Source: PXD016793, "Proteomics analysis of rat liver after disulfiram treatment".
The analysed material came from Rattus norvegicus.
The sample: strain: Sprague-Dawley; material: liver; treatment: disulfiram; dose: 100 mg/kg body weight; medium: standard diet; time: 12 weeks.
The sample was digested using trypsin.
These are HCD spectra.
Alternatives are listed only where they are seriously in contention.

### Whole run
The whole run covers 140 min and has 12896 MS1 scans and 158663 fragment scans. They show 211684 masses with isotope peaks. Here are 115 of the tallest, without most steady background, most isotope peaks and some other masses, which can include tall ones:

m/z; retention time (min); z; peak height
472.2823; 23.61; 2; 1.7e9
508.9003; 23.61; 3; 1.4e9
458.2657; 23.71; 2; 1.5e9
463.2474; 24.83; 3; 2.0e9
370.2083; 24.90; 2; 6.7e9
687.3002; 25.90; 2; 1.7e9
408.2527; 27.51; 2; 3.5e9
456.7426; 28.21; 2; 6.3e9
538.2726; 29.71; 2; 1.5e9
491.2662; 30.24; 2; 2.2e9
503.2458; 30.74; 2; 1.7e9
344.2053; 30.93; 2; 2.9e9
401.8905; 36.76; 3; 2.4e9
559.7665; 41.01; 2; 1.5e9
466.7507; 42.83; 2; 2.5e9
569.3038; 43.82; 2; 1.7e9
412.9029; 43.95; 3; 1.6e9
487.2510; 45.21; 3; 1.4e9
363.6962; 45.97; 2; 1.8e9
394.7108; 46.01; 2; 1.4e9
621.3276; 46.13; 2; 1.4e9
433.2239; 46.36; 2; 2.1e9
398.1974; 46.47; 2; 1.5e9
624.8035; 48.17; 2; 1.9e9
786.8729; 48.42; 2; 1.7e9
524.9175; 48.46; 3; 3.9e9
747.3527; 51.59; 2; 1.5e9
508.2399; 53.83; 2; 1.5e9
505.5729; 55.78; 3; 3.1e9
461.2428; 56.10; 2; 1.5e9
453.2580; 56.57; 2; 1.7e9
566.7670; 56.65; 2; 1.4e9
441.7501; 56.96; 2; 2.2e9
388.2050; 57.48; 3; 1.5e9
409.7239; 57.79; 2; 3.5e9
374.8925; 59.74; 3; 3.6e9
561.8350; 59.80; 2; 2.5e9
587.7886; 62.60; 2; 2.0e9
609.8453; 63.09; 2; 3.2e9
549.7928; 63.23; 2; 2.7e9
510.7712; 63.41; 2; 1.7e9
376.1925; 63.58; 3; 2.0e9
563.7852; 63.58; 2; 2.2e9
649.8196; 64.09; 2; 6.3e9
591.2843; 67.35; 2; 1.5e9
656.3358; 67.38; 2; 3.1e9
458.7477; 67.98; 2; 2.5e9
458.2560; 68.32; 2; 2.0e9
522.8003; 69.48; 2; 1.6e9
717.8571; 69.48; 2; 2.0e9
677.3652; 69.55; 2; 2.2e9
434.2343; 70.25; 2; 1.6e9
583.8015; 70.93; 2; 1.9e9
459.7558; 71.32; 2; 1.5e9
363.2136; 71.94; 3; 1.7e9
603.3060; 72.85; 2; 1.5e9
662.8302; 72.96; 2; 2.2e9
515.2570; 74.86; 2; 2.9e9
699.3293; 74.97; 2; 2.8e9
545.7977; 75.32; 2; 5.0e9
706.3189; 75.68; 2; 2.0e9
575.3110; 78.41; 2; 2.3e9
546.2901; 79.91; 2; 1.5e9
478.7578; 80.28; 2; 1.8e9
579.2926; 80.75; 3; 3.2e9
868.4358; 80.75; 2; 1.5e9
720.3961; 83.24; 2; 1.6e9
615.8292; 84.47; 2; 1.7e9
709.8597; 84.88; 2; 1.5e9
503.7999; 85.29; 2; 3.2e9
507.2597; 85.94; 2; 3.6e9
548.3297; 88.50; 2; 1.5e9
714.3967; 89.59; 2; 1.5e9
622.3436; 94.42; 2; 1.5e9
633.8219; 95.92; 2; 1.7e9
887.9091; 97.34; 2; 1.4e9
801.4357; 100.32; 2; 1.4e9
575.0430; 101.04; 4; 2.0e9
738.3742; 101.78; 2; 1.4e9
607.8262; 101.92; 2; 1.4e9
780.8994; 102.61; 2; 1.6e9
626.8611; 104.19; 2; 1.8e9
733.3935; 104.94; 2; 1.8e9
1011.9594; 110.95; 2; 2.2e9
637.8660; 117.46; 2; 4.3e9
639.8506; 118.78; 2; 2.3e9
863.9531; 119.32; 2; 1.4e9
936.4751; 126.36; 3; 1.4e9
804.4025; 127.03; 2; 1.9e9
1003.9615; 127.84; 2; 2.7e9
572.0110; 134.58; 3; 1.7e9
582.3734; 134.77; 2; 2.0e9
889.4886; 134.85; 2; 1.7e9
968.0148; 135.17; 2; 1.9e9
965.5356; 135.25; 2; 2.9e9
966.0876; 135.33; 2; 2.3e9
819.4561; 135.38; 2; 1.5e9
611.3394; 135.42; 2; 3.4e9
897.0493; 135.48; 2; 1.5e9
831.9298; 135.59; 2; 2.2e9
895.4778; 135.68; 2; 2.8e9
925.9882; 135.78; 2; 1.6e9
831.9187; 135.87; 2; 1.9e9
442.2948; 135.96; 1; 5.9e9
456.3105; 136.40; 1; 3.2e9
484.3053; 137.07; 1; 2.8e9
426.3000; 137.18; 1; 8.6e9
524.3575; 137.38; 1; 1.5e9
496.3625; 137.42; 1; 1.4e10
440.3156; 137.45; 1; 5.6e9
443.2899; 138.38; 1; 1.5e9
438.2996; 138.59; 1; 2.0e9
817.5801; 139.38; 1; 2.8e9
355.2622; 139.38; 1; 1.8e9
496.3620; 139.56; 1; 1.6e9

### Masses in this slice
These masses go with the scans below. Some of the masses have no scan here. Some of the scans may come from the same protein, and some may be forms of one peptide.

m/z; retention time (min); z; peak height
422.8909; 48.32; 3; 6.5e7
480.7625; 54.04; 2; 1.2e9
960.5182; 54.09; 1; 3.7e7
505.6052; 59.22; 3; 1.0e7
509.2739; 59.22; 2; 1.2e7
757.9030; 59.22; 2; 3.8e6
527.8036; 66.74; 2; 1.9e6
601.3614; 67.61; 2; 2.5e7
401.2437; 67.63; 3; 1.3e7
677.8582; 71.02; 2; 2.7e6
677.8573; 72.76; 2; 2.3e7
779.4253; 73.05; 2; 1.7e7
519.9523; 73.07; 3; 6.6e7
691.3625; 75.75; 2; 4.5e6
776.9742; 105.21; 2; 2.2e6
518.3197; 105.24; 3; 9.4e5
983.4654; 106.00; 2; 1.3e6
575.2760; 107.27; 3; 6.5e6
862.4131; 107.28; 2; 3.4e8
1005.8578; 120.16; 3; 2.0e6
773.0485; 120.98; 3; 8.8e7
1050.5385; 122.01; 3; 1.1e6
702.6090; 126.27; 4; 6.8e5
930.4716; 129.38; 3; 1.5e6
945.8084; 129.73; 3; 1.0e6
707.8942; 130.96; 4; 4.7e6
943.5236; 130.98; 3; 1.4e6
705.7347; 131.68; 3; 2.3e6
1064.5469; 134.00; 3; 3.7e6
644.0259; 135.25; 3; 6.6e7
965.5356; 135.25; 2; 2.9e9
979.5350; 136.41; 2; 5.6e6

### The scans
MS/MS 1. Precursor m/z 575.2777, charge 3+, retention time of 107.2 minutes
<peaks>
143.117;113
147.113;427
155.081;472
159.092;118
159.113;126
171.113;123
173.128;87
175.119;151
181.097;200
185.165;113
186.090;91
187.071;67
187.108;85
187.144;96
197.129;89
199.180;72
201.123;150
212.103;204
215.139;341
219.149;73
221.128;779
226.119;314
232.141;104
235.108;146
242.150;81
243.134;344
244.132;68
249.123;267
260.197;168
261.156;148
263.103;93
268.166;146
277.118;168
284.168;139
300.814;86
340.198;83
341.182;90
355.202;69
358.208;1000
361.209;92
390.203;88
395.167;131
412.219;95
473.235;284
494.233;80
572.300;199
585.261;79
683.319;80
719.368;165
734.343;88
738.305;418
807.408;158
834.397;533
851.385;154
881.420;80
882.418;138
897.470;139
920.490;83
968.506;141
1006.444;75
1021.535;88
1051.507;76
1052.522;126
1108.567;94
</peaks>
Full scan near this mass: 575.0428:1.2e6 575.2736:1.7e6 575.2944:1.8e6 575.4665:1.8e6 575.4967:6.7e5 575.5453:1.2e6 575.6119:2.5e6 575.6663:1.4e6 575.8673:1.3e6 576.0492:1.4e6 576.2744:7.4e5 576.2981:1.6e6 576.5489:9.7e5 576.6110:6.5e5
Interpreted peaks:
mz,ion
147.11,y1+
215.14,a2+
243.13,b2+
244.13,y2-NH3+
261.16,y2+
340.20,y3-H2O+
341.18,y3-NH3+
358.21,y3+
390.20,b3+
473.24,y4+
572.30,y5+
719.37,y6+
834.40,y7+
Top hit: IEFEGQSVDFVDPNK, very high
Another precursor seems to contribute: AADHVEDLPGALSTLSDLHAHK (4+), giving b4+ 395.17, b5+ 494.23, b7+ 738.31, y7+ 807.41, b8+ 851.39, y8+ 920.49, y9+ 1021.54, y10+ 1108.57

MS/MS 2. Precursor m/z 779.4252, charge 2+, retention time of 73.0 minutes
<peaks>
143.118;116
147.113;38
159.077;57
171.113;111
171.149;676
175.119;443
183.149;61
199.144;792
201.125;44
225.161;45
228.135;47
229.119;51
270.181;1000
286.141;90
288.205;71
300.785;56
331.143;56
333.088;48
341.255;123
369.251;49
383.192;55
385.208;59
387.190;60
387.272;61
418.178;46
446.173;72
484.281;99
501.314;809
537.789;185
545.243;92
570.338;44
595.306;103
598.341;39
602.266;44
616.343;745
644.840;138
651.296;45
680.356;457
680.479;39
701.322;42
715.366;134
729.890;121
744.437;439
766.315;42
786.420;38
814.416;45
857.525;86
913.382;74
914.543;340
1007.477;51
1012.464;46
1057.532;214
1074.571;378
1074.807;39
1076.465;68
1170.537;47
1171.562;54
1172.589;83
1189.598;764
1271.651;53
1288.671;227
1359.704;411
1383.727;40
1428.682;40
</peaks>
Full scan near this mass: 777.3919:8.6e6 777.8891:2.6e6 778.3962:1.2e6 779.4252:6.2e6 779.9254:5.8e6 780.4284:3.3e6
Interpreted peaks:
mz,ion
143.12,int(VA-CO)
171.11,int(VA)
171.15,a2+
175.12,y1+
199.14,b2+
270.18,b3+
286.14,int(AVD)
288.21,y2+
331.14,int(C(cam)GI)
333.09,int(DC(cam)G)
341.26,a4+
369.25,b4+
385.21,int(VAVD)
387.27,y3+
446.17,int(AVDC(cam))
484.28,b5+
501.31,y4+
537.79,y9++
595.31,y10++
616.34,y5+
644.84,y11++
680.36,y12++
701.32,b7+
729.89,y13++
744.44,y6+
786.42,a8+
814.42,b8+
857.53,y7+
914.54,y8+
1057.53,b10+
1074.57,y9+
1172.59,y10-NH3+
1189.60,y10+
1271.65,y11-NH3+
1288.67,y11+
1359.70,y12+
1383.73,b13+
Top hit: VVAVDC(cam)GIKN(deam)NVIR, very high

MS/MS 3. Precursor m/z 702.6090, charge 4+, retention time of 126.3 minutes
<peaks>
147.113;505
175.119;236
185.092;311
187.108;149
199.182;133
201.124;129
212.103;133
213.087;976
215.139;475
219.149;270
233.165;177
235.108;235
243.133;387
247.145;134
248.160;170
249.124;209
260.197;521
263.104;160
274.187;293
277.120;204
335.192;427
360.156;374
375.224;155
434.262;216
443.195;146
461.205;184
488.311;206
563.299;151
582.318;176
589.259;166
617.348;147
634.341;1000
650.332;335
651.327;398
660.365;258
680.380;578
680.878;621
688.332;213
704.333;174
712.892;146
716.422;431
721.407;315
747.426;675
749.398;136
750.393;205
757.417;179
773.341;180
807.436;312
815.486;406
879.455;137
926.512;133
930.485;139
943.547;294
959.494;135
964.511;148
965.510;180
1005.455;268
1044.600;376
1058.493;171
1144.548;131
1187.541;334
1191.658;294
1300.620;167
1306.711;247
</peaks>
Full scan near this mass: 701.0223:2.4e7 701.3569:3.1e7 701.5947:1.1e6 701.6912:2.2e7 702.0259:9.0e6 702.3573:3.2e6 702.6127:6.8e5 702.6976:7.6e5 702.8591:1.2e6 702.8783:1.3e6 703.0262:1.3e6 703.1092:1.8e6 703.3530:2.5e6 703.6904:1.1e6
Interpreted peaks:
mz,ion
147.11,y1+
215.14,a2+
243.13,b2+
248.16,y2+
335.19,y3+
434.26,y4+
563.30,y5+
634.34,y6+
704.33,b6+
712.89,y13-NH3++
721.41,y13++
747.43,y7+
773.34,b7-H2O+
959.49,y17++
1005.46,b9+
Top hit: IEFEGQSVDFVDPNKQNLIAEVSTK, very high

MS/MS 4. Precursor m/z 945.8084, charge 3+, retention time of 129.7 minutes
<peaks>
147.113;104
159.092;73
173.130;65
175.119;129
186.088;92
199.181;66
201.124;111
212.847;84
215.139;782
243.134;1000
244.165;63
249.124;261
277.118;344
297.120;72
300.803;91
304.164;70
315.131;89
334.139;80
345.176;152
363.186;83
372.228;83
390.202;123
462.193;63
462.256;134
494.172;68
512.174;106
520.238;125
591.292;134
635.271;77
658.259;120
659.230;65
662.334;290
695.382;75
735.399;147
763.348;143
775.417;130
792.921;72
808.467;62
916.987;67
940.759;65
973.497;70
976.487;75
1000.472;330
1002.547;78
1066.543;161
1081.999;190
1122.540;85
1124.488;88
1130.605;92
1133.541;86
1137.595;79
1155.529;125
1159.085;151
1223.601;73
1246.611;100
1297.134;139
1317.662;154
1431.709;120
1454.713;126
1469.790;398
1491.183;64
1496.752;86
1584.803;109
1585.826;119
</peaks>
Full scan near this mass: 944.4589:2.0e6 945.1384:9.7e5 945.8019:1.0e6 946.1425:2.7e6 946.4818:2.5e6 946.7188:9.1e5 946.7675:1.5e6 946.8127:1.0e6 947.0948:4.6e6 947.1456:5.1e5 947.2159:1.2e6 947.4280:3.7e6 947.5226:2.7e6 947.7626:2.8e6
Against scan 3, the neutral mass is about 28.00 Da heavier. Shared peaks include that scan's b2+ and y1+. Moved by the same mass: scan 3's y3+ to 363.19, y4+ to 462.26, y5+ to 591.29, y6+ to 662.33, y7+ to 775.42.
Interpreted peaks:
mz,ion
147.11,y1+
186.09,int(GQ)
215.14,a2+
243.13,b2+
249.12,int(EF-CO)
277.12,int(EF)
297.12,int(EGQ-H2O)
315.13,int(EGQ)
334.14,int(FEG)
345.18,y3-H2O+
363.19,y3+
390.20,b3+
462.26,y4+
591.29,y5+
662.33,y6+
695.38,int(PNKQNL)
735.40,y13++
775.42,y7+
792.92,y14++
973.50,y17++
1002.55,y9+
1066.54,y19++
1130.61,y10+
1159.09,y21++
1223.60,y22++
1297.13,y23++
1469.79,y13+
1584.80,y14+
Top hit: IEFEGQSVDFVDPNKQNLIAEVS(fo)TK, low / IEFEGQSVDFVDPNKQNLIAEVST(fo)K, low
Localization is not certain.

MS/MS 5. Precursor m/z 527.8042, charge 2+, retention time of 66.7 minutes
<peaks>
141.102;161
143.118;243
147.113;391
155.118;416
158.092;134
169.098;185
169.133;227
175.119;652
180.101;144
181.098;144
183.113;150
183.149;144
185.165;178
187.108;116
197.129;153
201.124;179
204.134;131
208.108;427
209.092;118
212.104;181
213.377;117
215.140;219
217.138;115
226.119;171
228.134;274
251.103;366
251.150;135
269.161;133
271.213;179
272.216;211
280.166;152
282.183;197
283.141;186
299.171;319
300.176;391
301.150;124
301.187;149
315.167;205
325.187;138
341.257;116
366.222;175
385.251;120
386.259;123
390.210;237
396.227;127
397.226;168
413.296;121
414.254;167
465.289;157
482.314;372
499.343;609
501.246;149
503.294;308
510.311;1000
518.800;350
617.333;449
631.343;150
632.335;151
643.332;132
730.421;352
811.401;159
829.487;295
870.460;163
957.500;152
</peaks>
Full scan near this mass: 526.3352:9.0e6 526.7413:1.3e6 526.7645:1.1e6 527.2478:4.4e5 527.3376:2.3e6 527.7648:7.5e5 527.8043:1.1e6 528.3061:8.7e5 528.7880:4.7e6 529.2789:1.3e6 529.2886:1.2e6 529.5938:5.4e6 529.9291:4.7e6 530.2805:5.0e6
Interpreted peaks:
mz,ion
158.09,y1-NH3+
175.12,y1+
208.11,b2-H2O+
209.09,b2-NH3+
226.12,b2+
325.19,b3+
390.21,y3+
503.29,y4+
518.80,parent-H2O++
617.33,y5+
730.42,y6+
829.49,y7+
Top hit: QPVLNITNR, very high

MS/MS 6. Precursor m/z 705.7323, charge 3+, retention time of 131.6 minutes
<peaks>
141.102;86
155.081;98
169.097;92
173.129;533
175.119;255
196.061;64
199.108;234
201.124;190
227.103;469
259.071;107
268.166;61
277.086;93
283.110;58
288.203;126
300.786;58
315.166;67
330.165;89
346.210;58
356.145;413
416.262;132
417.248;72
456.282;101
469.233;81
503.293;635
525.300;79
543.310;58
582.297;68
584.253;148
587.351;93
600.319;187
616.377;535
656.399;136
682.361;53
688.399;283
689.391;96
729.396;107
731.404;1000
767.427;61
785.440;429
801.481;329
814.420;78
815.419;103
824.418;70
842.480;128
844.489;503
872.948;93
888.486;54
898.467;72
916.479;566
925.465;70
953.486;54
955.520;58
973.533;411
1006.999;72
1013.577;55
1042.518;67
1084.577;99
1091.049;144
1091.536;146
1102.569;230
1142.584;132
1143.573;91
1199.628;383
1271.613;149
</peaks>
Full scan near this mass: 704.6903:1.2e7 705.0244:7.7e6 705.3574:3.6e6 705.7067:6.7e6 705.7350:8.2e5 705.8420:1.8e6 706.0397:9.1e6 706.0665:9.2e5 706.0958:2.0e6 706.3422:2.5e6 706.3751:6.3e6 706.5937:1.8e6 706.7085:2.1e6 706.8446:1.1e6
Interpreted peaks:
mz,ion
201.12,y2-NH3+
315.17,b2+
346.21,y4+
417.25,y5+
525.30,b4+
543.31,y12++
587.35,y7+
688.40,y8+
729.40,b6+
801.48,y9+
842.48,b7+
Top hit: K(cam)EPLFGISTGNIITGLAAGAK, very low / (cam)-KEPLFGISTGNIITGLAAGAK, very low
Localization is not certain.

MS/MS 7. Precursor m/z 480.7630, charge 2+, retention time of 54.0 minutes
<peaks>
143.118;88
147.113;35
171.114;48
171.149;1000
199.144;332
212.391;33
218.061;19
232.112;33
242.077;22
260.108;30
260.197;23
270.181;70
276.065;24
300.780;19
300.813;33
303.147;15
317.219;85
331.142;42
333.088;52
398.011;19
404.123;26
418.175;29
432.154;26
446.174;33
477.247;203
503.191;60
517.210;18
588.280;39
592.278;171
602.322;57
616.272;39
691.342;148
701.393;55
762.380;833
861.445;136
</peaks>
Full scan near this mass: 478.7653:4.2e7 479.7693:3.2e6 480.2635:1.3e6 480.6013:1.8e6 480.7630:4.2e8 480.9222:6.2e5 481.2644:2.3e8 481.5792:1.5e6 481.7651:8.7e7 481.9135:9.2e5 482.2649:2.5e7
Against scan 2, this peptide measures about 597.32 Da lighter. Shared peaks include scan 2's b2+ and b3+. Shifted by that mass: that scan's y6+ to 147.11 (y1+ here), y7+ to 260.20 (y2+ here), y8+ to 317.22 (y3+ here), y9+ to 477.25 (y4+ here), y10+ to 592.28 (y5+ here).
Interpreted peaks:
mz,ion
143.12,int(VA-CO)
147.11,y1+
171.11,int(VA)
171.15,a2+
199.14,b2+
218.06,int(C(cam)G)
260.20,y2+
270.18,b3+
276.07,int(DC(cam))
317.22,y3+
331.14,int(C(cam)GI)
333.09,int(DC(cam)G)
432.15,int(VDC(cam)G)
477.25,y4+
592.28,y5+
691.34,y6+
762.38,y7+
861.45,y8+
Top hit: VVAVDC(cam)GIK, very high

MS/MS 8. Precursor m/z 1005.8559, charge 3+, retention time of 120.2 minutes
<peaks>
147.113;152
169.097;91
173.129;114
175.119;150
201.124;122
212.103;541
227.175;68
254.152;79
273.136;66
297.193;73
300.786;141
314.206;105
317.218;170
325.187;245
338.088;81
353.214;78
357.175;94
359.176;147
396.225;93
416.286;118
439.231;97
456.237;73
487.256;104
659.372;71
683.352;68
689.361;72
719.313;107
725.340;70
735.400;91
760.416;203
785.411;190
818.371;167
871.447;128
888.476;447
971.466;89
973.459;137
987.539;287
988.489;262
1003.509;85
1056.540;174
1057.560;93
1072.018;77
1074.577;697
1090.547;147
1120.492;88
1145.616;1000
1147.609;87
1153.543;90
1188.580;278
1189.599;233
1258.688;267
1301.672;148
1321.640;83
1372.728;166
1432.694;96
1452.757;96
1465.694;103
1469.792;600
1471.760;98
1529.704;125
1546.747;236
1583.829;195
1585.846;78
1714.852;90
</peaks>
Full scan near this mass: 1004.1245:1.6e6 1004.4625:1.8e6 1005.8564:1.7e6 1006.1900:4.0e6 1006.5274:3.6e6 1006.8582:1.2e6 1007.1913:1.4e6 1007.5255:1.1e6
Interpreted peaks:
mz,ion
147.11,y1+
173.13,int(TV-CO)
201.12,int(TV)
212.10,int(NP)
314.21,int(TVL)
317.22,y3+
325.19,int(PNI)
359.18,int(LMN)
396.23,int(PNIA)
416.29,y4+
439.23,int(NPNI)
659.37,y6+
719.31,b6+
735.40,y14++
760.42,y7+
818.37,b7+
871.45,y8-NH3+
888.48,y8+
971.47,b8-NH3+
987.54,y9+
988.49,b8+
1057.56,y10-NH3+
1074.58,y10+
1145.62,y11+
1188.58,b10+
1258.69,y12+
1301.67,b11+
1372.73,y13+
1432.69,b12+
1452.76,y14-NH3+
1469.79,y14+
1529.70,b13-NH3+
1546.75,b13+
1583.83,y15+
1714.85,y16+
Top hit: AM(ox)KEENVK(ac)TVLMNPNIASVQTNEVGLK, high

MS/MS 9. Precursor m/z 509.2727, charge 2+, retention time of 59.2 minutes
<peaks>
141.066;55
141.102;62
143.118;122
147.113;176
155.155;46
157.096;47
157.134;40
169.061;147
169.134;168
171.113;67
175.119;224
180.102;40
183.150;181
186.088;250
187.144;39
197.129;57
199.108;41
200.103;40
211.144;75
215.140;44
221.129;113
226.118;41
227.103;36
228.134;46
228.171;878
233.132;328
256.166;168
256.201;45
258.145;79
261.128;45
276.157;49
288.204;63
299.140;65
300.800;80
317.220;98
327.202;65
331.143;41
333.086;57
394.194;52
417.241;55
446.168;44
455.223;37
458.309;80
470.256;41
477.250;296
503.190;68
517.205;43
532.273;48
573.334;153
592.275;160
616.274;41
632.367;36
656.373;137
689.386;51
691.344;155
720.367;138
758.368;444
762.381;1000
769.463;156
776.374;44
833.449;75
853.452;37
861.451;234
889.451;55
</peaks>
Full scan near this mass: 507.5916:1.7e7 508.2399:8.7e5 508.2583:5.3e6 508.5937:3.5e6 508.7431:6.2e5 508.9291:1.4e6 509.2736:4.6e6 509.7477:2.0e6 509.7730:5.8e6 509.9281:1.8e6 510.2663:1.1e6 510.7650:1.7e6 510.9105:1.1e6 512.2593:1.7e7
Compared with scan 7, this peptide measures about 57.02 Da heavier. Recurring here: that scan's y1+, y3+, y4+, y5+, y6+, y7+ and y8+. Shifted by that mass: scan 7's b2+ to 256.17, b3+ to 327.20.
Interpreted peaks:
mz,ion
143.12,int(VA-CO)
147.11,y1+
157.10,b1+
171.11,int(VA)
228.17,a2+
256.17,b2+
317.22,y3+
327.20,b3+
331.14,int(C(cam)GI)
333.09,int(DC(cam)G)
446.17,int(AVDC(cam))
477.25,y4+
592.28,y5+
691.34,y6+
762.38,y7+
861.45,y8+
Top hit: (cam)-VVAVDC(cam)GIK, high

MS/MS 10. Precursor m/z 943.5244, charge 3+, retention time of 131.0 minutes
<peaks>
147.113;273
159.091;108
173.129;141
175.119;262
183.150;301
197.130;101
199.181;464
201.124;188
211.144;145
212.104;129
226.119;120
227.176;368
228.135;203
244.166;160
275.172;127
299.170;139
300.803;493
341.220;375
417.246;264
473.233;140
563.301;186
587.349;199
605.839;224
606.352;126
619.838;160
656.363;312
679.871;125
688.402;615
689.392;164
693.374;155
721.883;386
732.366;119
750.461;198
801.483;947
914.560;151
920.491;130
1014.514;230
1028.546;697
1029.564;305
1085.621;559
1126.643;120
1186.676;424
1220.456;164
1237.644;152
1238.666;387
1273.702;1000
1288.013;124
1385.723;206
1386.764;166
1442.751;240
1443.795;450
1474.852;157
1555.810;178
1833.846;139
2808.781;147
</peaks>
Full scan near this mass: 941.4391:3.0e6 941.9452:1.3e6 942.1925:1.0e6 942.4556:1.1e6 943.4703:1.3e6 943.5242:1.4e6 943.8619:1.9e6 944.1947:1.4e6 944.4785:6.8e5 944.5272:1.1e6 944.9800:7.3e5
Interpreted peaks:
mz,ion
147.11,y1+
183.15,int(PL-CO)
199.18,a2+
201.12,y2-NH3+
211.14,int(PL)
227.18,b2+
228.14,int(NI)
275.17,y3+
341.22,int(NII)
417.25,y5+
563.30,b9++
587.35,y7+
619.84,b10++
688.40,y8+
693.37,b11++
721.88,b12++
801.48,y9+
914.56,y10+
1028.55,b8+
1085.62,y12+
1186.68,y13+
1238.67,b10+
1273.70,y14+
1385.72,b11+
1442.75,b12+
1443.80,y16+
Top hit: ILESDRK(cam)EPLFGISTGNIITGLAAGAK, low / ILE(cam)SDRKEPLFGISTGNIITGLAAGAK, very low / ILESDRKE(cam)PLFGISTGNIITGLAAGAK, very low
Localization is not certain.

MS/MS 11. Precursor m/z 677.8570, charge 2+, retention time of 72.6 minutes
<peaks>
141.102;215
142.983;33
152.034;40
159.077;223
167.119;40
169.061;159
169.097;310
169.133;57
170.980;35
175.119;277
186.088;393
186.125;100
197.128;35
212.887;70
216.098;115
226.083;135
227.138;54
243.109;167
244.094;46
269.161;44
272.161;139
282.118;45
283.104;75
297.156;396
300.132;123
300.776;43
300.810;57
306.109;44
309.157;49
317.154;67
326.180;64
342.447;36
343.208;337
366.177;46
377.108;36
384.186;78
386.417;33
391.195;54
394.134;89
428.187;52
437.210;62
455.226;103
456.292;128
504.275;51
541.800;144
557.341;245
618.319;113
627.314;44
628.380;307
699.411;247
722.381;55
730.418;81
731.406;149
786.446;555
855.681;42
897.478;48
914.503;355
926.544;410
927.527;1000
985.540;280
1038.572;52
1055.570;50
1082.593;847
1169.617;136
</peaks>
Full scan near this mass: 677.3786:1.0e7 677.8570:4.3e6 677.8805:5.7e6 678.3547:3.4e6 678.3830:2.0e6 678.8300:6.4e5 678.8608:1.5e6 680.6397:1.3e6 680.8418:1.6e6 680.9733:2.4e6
Interpreted peaks:
mz,ion
169.06,b2-NH3+
175.12,y1+
186.09,b2+
282.12,b3-H2O+
283.10,b3-NH3+
300.13,b3+
391.20,y3+
428.19,b4+
504.28,y4+
618.32,y5+
731.41,y6+
927.53,y8+
1038.57,y9-NH3+
1055.57,y9+
1169.62,y10+
Top hit: GQNQPVLNITN(deam)R, very high

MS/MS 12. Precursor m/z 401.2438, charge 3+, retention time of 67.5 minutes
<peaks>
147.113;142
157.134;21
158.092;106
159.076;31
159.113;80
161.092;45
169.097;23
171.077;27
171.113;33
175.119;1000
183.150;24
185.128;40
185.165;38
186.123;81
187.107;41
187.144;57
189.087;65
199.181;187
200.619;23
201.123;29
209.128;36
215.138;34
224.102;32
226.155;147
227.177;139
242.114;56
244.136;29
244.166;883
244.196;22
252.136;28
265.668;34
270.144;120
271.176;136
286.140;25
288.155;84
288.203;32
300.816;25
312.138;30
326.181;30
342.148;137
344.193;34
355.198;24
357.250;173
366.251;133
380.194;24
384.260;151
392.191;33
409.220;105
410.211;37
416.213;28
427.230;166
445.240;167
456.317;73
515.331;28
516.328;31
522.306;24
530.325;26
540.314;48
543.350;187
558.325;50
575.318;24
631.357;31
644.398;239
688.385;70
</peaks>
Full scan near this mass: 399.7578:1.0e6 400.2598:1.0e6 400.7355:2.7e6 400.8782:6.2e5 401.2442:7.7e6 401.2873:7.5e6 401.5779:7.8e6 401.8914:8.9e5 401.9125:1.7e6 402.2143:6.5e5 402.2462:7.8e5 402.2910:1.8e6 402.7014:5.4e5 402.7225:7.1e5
Interpreted peaks:
mz,ion
147.11,y1+
169.10,b2-NH3+
186.12,b2+
226.16,y2-H2O+
244.17,y2+
270.14,int(TSV-H2O)
288.16,int(TSV)
326.18,b4-H2O+
344.19,b4+
357.25,y3+
427.23,b5-H2O+
445.24,b5+
456.32,y4+
540.31,b6-H2O+
543.35,y5+
558.33,b6+
644.40,y6+
Top hit: GKGTTITSVLPK, very high

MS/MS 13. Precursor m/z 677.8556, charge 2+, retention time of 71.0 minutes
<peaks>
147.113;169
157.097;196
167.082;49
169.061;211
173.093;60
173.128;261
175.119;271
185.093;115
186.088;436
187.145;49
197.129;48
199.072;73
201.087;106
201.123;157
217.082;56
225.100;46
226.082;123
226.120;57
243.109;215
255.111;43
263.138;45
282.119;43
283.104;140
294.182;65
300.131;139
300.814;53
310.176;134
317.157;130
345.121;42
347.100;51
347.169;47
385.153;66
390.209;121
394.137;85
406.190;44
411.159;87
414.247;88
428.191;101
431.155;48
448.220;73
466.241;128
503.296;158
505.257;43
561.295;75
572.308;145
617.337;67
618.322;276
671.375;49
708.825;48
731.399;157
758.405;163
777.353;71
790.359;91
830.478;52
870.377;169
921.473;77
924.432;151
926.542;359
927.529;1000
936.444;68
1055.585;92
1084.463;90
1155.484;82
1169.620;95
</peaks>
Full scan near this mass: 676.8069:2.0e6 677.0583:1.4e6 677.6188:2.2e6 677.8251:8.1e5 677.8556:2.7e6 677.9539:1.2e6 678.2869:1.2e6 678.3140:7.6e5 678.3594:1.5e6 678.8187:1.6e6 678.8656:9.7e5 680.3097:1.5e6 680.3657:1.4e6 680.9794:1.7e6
Same precursor as scan 11, but 2 min earlier. A modification may sit on another residue here, which would move the fragments between the two sites. Shared peaks include scan 11's b3+, b4+, y1+, y5+, y6+, y8+, y9+ and y10+.
Interpreted peaks:
mz,ion
169.06,b2-NH3+
175.12,y1+
186.09,b2+
197.13,int(PV)
226.12,int(QP)
243.11,int(QN)
282.12,b3-H2O+
283.10,b3-NH3+
300.13,b3+
390.21,y3+
411.16,b4-NH3+
428.19,b4+
503.30,y4+
618.32,y5+
731.40,y6+
830.48,y7+
927.53,y8+
1055.59,y9+
1169.62,y10+
Top hit: GQNQPVLN(deam)ITNR, very high

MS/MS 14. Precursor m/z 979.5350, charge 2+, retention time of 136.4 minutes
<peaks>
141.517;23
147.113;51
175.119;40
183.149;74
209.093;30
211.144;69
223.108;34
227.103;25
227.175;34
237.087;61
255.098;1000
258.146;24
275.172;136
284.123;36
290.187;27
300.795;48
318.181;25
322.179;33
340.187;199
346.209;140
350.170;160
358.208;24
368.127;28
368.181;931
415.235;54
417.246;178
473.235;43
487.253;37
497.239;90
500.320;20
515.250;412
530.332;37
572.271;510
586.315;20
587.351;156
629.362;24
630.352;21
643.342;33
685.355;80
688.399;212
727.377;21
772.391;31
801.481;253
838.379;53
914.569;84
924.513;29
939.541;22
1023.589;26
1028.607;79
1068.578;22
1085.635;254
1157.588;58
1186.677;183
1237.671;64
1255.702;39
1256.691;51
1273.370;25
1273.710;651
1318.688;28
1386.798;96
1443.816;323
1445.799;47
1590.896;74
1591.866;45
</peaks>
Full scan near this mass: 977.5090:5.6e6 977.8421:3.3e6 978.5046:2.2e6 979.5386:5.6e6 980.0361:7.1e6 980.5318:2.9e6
Interpreted peaks:
mz,ion
147.11,y1+
183.15,int(PL-CO)
211.14,int(PL)
227.10,a2+
227.18,int(II)
237.09,b2-H2O+
255.10,b2+
258.15,y3-NH3+
275.17,y3+
318.18,int(LFG)
340.19,a3+
346.21,y4+
350.17,b3-H2O+
368.18,b3+
415.24,int(PLFG)
417.25,y5+
487.25,a4+
497.24,b4-H2O+
515.25,b4+
530.33,y6+
572.27,b5+
587.35,y7+
685.36,b6+
688.40,y8+
772.39,b7+
801.48,y9+
914.57,y10+
1028.61,y11+
1085.64,y12+
1157.59,b11+
1186.68,y13+
1255.70,y14-H2O+
1256.69,y14-NH3+
1273.71,y14+
1386.80,y15+
1443.82,y16+
1590.90,y17+
Top hit: (fo)-EPLFGISTGNIITGLAAGAK, high

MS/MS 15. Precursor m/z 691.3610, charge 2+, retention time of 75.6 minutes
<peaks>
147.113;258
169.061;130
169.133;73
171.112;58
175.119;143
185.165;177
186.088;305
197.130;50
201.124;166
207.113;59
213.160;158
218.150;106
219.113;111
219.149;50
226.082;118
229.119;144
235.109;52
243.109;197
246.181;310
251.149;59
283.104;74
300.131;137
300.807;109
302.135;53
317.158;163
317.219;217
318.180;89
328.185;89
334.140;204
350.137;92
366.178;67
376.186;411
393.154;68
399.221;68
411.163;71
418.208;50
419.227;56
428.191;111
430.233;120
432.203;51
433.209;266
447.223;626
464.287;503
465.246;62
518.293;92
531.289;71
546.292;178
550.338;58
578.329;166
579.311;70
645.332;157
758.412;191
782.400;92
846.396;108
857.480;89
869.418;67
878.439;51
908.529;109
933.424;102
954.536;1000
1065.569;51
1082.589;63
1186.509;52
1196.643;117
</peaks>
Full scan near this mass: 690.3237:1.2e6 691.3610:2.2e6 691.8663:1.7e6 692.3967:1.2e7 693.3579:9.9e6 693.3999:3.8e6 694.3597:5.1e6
Relative to scan 11, this peptide measures about 27.01 Da heavier. The peaks in common include that scan's b2+, b3+, b4+ and y1+. Moved by the same mass: scan 11's y3+ to 418.21, y4+ to 531.29, y5+ to 645.33, y6+ to 758.41, y8+ to 954.54.
Interpreted peaks:
mz,ion
169.06,b2-NH3+
175.12,y1+
186.09,b2+
283.10,b3-NH3+
300.13,b3+
411.16,b4-NH3+
418.21,y3+
428.19,b4+
531.29,y4+
645.33,y5+
758.41,y6+
857.48,y7+
954.54,y8+
1065.57,y9-NH3+
1082.59,y9+
1196.64,y10+
Top hit: GQNQPVLNIT(fo)NR, high

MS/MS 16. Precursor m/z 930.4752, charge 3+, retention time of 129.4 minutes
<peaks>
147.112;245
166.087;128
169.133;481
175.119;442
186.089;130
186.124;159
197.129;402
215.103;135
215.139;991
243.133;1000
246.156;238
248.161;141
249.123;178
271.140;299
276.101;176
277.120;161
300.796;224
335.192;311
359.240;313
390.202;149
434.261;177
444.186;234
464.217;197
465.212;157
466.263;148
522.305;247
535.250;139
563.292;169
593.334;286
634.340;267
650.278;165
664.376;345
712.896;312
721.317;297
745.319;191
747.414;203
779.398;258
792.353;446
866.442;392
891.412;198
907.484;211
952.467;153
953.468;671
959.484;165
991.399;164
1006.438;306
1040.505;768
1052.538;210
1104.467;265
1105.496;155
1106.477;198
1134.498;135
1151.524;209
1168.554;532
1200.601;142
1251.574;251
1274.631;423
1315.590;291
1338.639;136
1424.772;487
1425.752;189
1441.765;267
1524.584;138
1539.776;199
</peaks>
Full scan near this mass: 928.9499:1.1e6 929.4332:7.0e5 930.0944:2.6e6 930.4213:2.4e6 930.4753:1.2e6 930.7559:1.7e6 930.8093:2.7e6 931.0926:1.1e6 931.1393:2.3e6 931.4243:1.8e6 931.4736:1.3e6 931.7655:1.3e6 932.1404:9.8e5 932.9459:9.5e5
Against scan 3, the neutral mass is about 18.00 Da lighter. Recurring here: scan 3's b2+, y1+, y2+, y3+, y4+, y6+, y7+ and y17++.
Interpreted peaks:
mz,ion
147.11,y1+
215.14,a2+
243.13,b2+
248.16,y2+
335.19,y3+
390.20,b3+
434.26,y4+
444.19,int(FE(-h2o)GQ)
634.34,y6+
664.38,y12-NH3++
712.90,y13-NH3++
747.41,y7+
959.48,y17++
1052.54,y19++
1134.50,b10+
1200.60,y22++
1338.64,y24++
1424.77,y13-NH3+
1539.78,y14-NH3+
Top hit: IEFE(-h2o)GQSVDFVDPNKQNLIAEVSTK, low / IEFEGQS(-h2o)VDFVDPNKQNLIAEVSTK, very low / IEFEGQSVD(-h2o)FVDPNKQNLIAEVSTK, very low / IEFEGQSVDFVD(-h2o)PNKQNLIAEVSTK, very low
Localization is not certain.

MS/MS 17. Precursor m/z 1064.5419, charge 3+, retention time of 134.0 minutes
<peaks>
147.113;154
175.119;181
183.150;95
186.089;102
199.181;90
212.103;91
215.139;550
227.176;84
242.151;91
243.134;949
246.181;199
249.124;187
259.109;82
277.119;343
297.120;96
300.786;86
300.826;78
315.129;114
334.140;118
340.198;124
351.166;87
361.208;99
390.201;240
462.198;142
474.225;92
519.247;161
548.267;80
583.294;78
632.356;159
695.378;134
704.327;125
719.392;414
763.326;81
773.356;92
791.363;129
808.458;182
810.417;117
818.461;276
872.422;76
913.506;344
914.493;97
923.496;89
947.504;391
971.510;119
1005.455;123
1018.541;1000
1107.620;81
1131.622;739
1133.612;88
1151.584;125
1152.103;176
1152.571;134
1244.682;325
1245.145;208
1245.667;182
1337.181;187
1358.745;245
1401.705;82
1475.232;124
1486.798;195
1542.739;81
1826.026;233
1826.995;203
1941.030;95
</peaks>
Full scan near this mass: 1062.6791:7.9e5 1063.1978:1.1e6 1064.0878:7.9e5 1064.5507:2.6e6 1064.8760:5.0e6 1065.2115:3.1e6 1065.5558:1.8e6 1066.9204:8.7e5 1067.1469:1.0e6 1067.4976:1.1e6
Against scan 3, this peptide measures about 384.20 Da heavier. The peaks in common include that scan's b2+, b6+, b9+ and y1+. Moved by the same mass: that scan's y2+ to 632.36 (y5+ here), y3+ to 719.39 (y6+ here), y4+ to 818.46 (y7+ here), y5+ to 947.50 (y8+ here), y6+ to 1018.54 (y9+ here).
Interpreted peaks:
mz,ion
147.11,y1+
186.09,int(GQ)
199.18,int(LI-CO)
212.10,int(PN)
215.14,a2+
227.18,int(LI)
243.13,b2+
246.18,y2+
249.12,int(EF-CO)
259.11,int(EF-H2O)
277.12,int(EF)
297.12,int(EGQ-H2O)
315.13,int(EGQ)
334.14,int(FEG)
340.20,int(PNK)
361.21,y3+
390.20,b3+
462.20,int(FEGQ)
519.25,b4+
632.36,y5+
704.33,b6+
719.39,y6+
773.36,b7-H2O+
791.36,b7+
818.46,y7+
872.42,b8-H2O+
913.51,y16++
947.50,y8+
1005.46,b9+
1018.54,y9+
1131.62,y10+
1151.58,y20++
1337.18,y24++
1358.75,y12+
1401.71,y25++
1475.23,y26++
1486.80,y13+
1826.03,y16+
1941.03,y17+
Top hit: IEFEGQSVDFVDPNKQNLIAEVSTK(ac)DVK, high

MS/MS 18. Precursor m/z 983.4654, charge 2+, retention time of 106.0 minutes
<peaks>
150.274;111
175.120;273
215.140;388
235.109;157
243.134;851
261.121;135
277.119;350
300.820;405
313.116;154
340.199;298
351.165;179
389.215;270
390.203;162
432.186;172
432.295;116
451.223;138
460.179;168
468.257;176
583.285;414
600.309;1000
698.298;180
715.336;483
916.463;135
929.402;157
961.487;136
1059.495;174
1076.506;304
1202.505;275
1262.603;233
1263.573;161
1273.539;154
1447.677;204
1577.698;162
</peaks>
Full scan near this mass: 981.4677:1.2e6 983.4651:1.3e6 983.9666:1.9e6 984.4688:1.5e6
Compared with scan 1, this peptide measures about 242.10 Da heavier. Shared peaks include scan 1's b2+ and b3+. Shifted by that mass: that scan's y1+ to 389.22 (y3+ here), y3+ to 600.31 (y5+ here), y4+ to 715.34 (y6+ here), y6+ to 961.49 (y8+ here), y7+ to 1076.51 (y9+ here).
Interpreted peaks:
mz,ion
215.14,a2+
243.13,b2+
261.12,y2+
277.12,int(EF)
340.20,int(PNK)
389.22,y3+
390.20,b3+
468.26,int(PNKQ)
583.29,y5-NH3+
600.31,y5+
698.30,y6-NH3+
715.34,y6+
961.49,y8+
1059.50,y9-NH3+
1076.51,y9+
1262.60,y11+
1447.68,y13+
1577.70,b14+
Top hit: IEFEGQSVDFVDPNKQN, very high

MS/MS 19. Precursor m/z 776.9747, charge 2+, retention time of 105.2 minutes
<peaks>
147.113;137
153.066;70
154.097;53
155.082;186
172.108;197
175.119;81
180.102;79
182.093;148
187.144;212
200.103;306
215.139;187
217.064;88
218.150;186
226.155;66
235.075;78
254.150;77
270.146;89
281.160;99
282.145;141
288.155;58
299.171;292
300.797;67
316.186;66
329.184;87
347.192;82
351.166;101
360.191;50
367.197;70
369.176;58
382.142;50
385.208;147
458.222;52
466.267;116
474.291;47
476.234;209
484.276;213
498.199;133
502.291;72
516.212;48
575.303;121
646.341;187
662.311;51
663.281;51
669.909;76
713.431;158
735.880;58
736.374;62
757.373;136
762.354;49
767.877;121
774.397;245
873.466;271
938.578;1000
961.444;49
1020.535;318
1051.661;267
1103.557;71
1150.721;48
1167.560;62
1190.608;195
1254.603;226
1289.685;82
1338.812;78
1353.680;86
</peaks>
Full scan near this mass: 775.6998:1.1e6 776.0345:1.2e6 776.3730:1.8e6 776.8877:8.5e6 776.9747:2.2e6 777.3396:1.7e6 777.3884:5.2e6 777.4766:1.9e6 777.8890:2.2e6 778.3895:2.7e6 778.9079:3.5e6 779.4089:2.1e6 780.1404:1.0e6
Interpreted peaks:
mz,ion
175.12,y1+
187.14,a2+
215.14,b2+
270.15,int(TSV-H2O)
288.16,int(TSV)
316.19,b3+
385.21,b4-H2O+
474.29,a5+
484.28,b5-H2O+
502.29,b5+
669.91,y13++
713.43,y7+
938.58,y9+
1051.66,y10+
1150.72,y11+
1338.81,y13+
Top hit: TITSVLPKPALVASR, very high

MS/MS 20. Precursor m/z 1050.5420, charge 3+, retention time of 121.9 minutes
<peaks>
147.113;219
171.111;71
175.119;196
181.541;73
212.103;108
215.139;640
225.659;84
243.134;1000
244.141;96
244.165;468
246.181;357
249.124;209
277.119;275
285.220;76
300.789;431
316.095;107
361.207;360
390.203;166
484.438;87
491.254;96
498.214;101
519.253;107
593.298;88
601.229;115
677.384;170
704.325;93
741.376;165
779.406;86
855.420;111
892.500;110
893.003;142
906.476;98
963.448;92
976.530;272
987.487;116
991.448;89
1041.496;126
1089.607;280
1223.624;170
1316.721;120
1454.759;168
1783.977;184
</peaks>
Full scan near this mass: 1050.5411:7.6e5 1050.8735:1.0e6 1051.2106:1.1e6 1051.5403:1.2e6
Against scan 17, this peptide measures about 42.00 Da lighter. The peaks in common include scan 17's b2+, b3+, b6+, y1+, y2+ and y3+. Shifted by that mass, divided by the ion's charge: that scan's y6+ to 677.38, y9+ to 976.53, y10+ to 1089.61, y16++ to 892.50.
Interpreted peaks:
mz,ion
147.11,y1+
212.10,int(PN)
215.14,a2+
243.13,b2+
246.18,y2+
249.12,int(EF-CO)
277.12,int(EF)
361.21,y3+
390.20,b3+
677.38,y6+
704.33,b6+
892.50,y16++
893.00,y16++ isotope
976.53,y9+
1089.61,y10+
1783.98,y16+
Top hit: IEFEGQSVDFVDPNKQNLIAEVSTKDVK, high

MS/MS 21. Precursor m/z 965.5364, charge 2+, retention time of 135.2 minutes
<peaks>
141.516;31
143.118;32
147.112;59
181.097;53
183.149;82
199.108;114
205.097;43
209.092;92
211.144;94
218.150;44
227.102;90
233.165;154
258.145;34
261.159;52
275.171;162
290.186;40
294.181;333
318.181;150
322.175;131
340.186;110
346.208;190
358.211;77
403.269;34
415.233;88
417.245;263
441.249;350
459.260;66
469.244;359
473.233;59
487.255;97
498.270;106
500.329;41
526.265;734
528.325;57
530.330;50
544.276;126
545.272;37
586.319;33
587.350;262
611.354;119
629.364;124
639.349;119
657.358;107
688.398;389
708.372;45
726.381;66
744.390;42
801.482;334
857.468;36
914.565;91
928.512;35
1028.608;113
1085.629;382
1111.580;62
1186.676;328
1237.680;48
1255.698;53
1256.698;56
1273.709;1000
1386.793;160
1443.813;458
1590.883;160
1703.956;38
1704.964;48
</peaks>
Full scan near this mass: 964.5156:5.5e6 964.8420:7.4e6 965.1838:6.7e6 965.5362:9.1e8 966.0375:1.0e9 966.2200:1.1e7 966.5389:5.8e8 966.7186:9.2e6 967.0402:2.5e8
Against scan 14, the neutral mass is about 28.00 Da lighter. The peaks in common include scan 14's y10+, y11+, y12+, y13+, y14+, y15+, y16+ and y17+. Moved by the same mass: that scan's b2+ to 227.10, b3+ to 340.19, b4+ to 487.26, b5+ to 544.28, b6+ to 657.36.
Interpreted peaks:
mz,ion
147.11,y1+
183.15,int(PL-CO)
199.11,a2+
205.10,int(FG)
209.09,b2-H2O+
211.14,int(PL)
218.15,y2+
227.10,b2+
233.17,int(LF-CO)
258.15,y3-NH3+
261.16,int(LF)
275.17,y3+
318.18,int(LFG)
322.18,b3-H2O+
340.19,b3+
346.21,y4+
358.21,int(PLF)
415.23,int(PLFG)
417.25,y5+
459.26,a4+
469.24,b4-H2O+
487.26,b4+
526.27,b5-H2O+
530.33,y6+
544.28,b5+
587.35,y7+
629.36,a6+
639.35,b6-H2O+
657.36,b6+
688.40,y8+
726.38,b7-H2O+
744.39,b7+
801.48,y9+
914.57,y10+
1028.61,y11+
1085.63,y12+
1111.58,b11-H2O+
1186.68,y13+
1255.70,y14-H2O+
1256.70,y14-H2O+ isotope
1273.71,y14+
1386.79,y15+
1443.81,y16+
1590.88,y17+
1703.96,y18+
1704.96,y18+ isotope
Top hit: EPLFGISTGNIITGLAAGAK, very high

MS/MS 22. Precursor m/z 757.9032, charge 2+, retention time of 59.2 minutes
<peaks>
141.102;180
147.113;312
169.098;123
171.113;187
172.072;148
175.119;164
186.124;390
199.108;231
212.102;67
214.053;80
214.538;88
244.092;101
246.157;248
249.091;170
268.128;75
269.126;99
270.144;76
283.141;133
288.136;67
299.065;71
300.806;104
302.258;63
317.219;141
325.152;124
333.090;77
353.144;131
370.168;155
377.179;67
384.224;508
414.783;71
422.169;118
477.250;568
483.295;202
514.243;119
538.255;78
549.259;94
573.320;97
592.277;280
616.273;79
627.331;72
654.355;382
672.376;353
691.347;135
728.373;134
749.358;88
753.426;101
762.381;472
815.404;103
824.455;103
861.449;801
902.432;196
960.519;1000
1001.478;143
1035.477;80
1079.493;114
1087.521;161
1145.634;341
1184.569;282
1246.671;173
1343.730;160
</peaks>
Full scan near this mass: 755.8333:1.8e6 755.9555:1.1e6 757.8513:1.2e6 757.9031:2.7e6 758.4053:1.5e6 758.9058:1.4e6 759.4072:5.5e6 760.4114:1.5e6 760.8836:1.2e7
Against scan 9, this peptide measures about 497.26 Da heavier. Recurring here: scan 9's y1+, y3+, y4+, y5+, y6+, y7+ and y8+. Moved by the same mass: scan 9's b1+ to 654.36 (b6+ here), b2+ to 753.43 (b7+ here), b3+ to 824.46 (b8+ here).
Interpreted peaks:
mz,ion
147.11,y1+
171.11,int(VA)
172.07,b2+
199.11,int(PT)
212.10,int(NP)
269.13,b3+
317.22,y3+
353.14,b4-NH3+
370.17,b4+
384.22,int(PTK(cam))
477.25,y4+
483.30,int(PTK(cam)V)
538.26,b5-NH3+
573.32,y10++
592.28,y5+
654.36,b6+
672.38,y12++
691.35,y6+
753.43,b7+
762.38,y7+
824.46,b8+
861.45,y8+
960.52,y9+
1145.63,y10+
1246.67,y11+
1343.73,y12+
Top hit: GNPTK(cam)VVAVDC(cam)GIK, high

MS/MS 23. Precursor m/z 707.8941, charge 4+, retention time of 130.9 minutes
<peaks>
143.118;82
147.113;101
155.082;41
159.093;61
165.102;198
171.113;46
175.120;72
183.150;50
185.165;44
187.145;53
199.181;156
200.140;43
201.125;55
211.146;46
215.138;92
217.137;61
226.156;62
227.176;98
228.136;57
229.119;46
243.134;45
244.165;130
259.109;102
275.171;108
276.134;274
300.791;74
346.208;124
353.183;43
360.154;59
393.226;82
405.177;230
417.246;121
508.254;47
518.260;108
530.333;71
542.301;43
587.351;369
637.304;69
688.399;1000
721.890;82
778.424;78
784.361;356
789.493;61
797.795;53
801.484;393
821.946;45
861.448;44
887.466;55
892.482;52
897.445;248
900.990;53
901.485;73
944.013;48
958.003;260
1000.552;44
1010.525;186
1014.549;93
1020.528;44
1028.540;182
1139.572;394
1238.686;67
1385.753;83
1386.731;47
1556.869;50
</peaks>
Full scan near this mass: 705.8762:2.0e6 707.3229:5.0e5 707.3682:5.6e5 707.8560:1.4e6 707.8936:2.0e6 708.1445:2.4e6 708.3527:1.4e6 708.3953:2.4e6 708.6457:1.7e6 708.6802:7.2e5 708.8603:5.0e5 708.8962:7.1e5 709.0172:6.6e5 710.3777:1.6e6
Interpreted peaks:
mz,ion
143.12,int(GI-CO)
147.11,y1+
171.11,int(GI)
183.15,int(PL-CO)
187.15,int(IT-CO)
199.18,a2+
200.14,y2-H2O+
201.13,y2-NH3+
211.15,int(PL)
215.14,int(IT)
227.18,b2+
228.14,int(NI)
243.13,int(LE)
275.17,y3+
346.21,y4+
360.15,int(STGN)
417.25,y5+
530.33,y6+
587.35,y7+
688.40,y8+
721.89,b12++
778.42,b13++
801.48,y9+
821.95,b14++
892.48,b16-NH3++
900.99,b16++
901.49,b16++ isotope
958.00,b17++
1010.53,b8-H2O+
1014.55,b18++
1028.54,b8+
1238.69,b10+
1385.75,b11+
Top hit: ILESDRK(cam)EPLFGISTGNIITGLAAGAK, low / (cam)-ILESDRKEPLFGISTGNIITGLAAGAK, very low / ILESDRKE(cam)PLFGISTGNIITGLAAGAK, very low / ILE(cam)SDRKEPLFGISTGNIITGLAAGAK, very low
Localization is not certain.

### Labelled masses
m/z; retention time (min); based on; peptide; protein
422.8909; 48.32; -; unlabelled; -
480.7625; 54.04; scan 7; VVAVDC(cam)GIK; Cps1
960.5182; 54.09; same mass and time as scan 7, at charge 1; VVAVDC(cam)GIK; Cps1
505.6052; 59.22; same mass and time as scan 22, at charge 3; GNPTK(cam)VVAVDC(cam)GIK; Cps1
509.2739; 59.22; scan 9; (cam)-VVAVDC(cam)GIK; Cps1
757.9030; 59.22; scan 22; GNPTK(cam)VVAVDC(cam)GIK; Cps1
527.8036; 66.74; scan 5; QPVLNITNR; Cps1
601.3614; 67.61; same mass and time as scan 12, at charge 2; GKGTTITSVLPK; Cps1
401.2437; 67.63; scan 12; GKGTTITSVLPK; Cps1
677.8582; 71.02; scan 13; GQNQPVLN(deam)ITNR; Cps1
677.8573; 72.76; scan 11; GQNQPVLNITN(deam)R; Cps1
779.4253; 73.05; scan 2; VVAVDC(cam)GIKN(deam)NVIR; Cps1
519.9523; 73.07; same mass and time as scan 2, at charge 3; VVAVDC(cam)GIKN(deam)NVIR; Cps1
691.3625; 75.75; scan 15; GQNQPVLNIT(fo)NR; Cps1
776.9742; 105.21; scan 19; TITSVLPKPALVASR; Cps1
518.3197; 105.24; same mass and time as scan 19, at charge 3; TITSVLPKPALVASR; Cps1
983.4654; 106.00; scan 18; IEFEGQSVDFVDPNKQN; Cps1
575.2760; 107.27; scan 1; IEFEGQSVDFVDPNK; Cps1
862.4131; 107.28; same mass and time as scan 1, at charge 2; IEFEGQSVDFVDPNK; Cps1
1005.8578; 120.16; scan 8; AM(ox)KEENVK(ac)TVLMNPNIASVQTNEVGLK; Cps1
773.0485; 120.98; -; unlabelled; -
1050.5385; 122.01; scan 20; IEFEGQSVDFVDPNKQNLIAEVSTKDVK; Cps1
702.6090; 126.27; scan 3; IEFEGQSVDFVDPNKQNLIAEVSTK; Cps1
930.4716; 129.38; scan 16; IEFE(-h2o)GQSVDFVDPNKQNLIAEVSTK (site uncertain); Cps1
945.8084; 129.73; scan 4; IEFEGQSVDFVDPNKQNLIAEVS(fo)TK (site uncertain); Cps1
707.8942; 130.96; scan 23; ILESDRK(cam)EPLFGISTGNIITGLAAGAK (only a guess); Cps1, if the peptide is right
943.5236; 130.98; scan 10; ILESDRK(cam)EPLFGISTGNIITGLAAGAK (uncertain); Cps1, if the peptide is right
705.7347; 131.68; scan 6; K(cam)EPLFGISTGNIITGLAAGAK (only a guess); Cps1, if the peptide is right
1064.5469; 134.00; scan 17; IEFEGQSVDFVDPNKQNLIAEVSTK(ac)DVK; Cps1
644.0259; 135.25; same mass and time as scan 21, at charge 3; EPLFGISTGNIITGLAAGAK; Cps1
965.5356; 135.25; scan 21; EPLFGISTGNIITGLAAGAK; Cps1
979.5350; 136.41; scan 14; (fo)-EPLFGISTGNIITGLAAGAK; Cps1

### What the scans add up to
- Scans 1, 2, 3, 4, 5, 7, 8, 9, 11, 12, 13, 14, 15, 16, 17, 18, 19, 20, 21 and 22: 13 peptides of Carbamoyl-phosphate synthase [ammonia], mitochondrial (Cps1, P07756). These scans cover residues 183-210, 215-233, 288-307, 317-328, 401-419 and 451-477 of its 1500 residues. Scans 6, 10 and 23 may belong here too.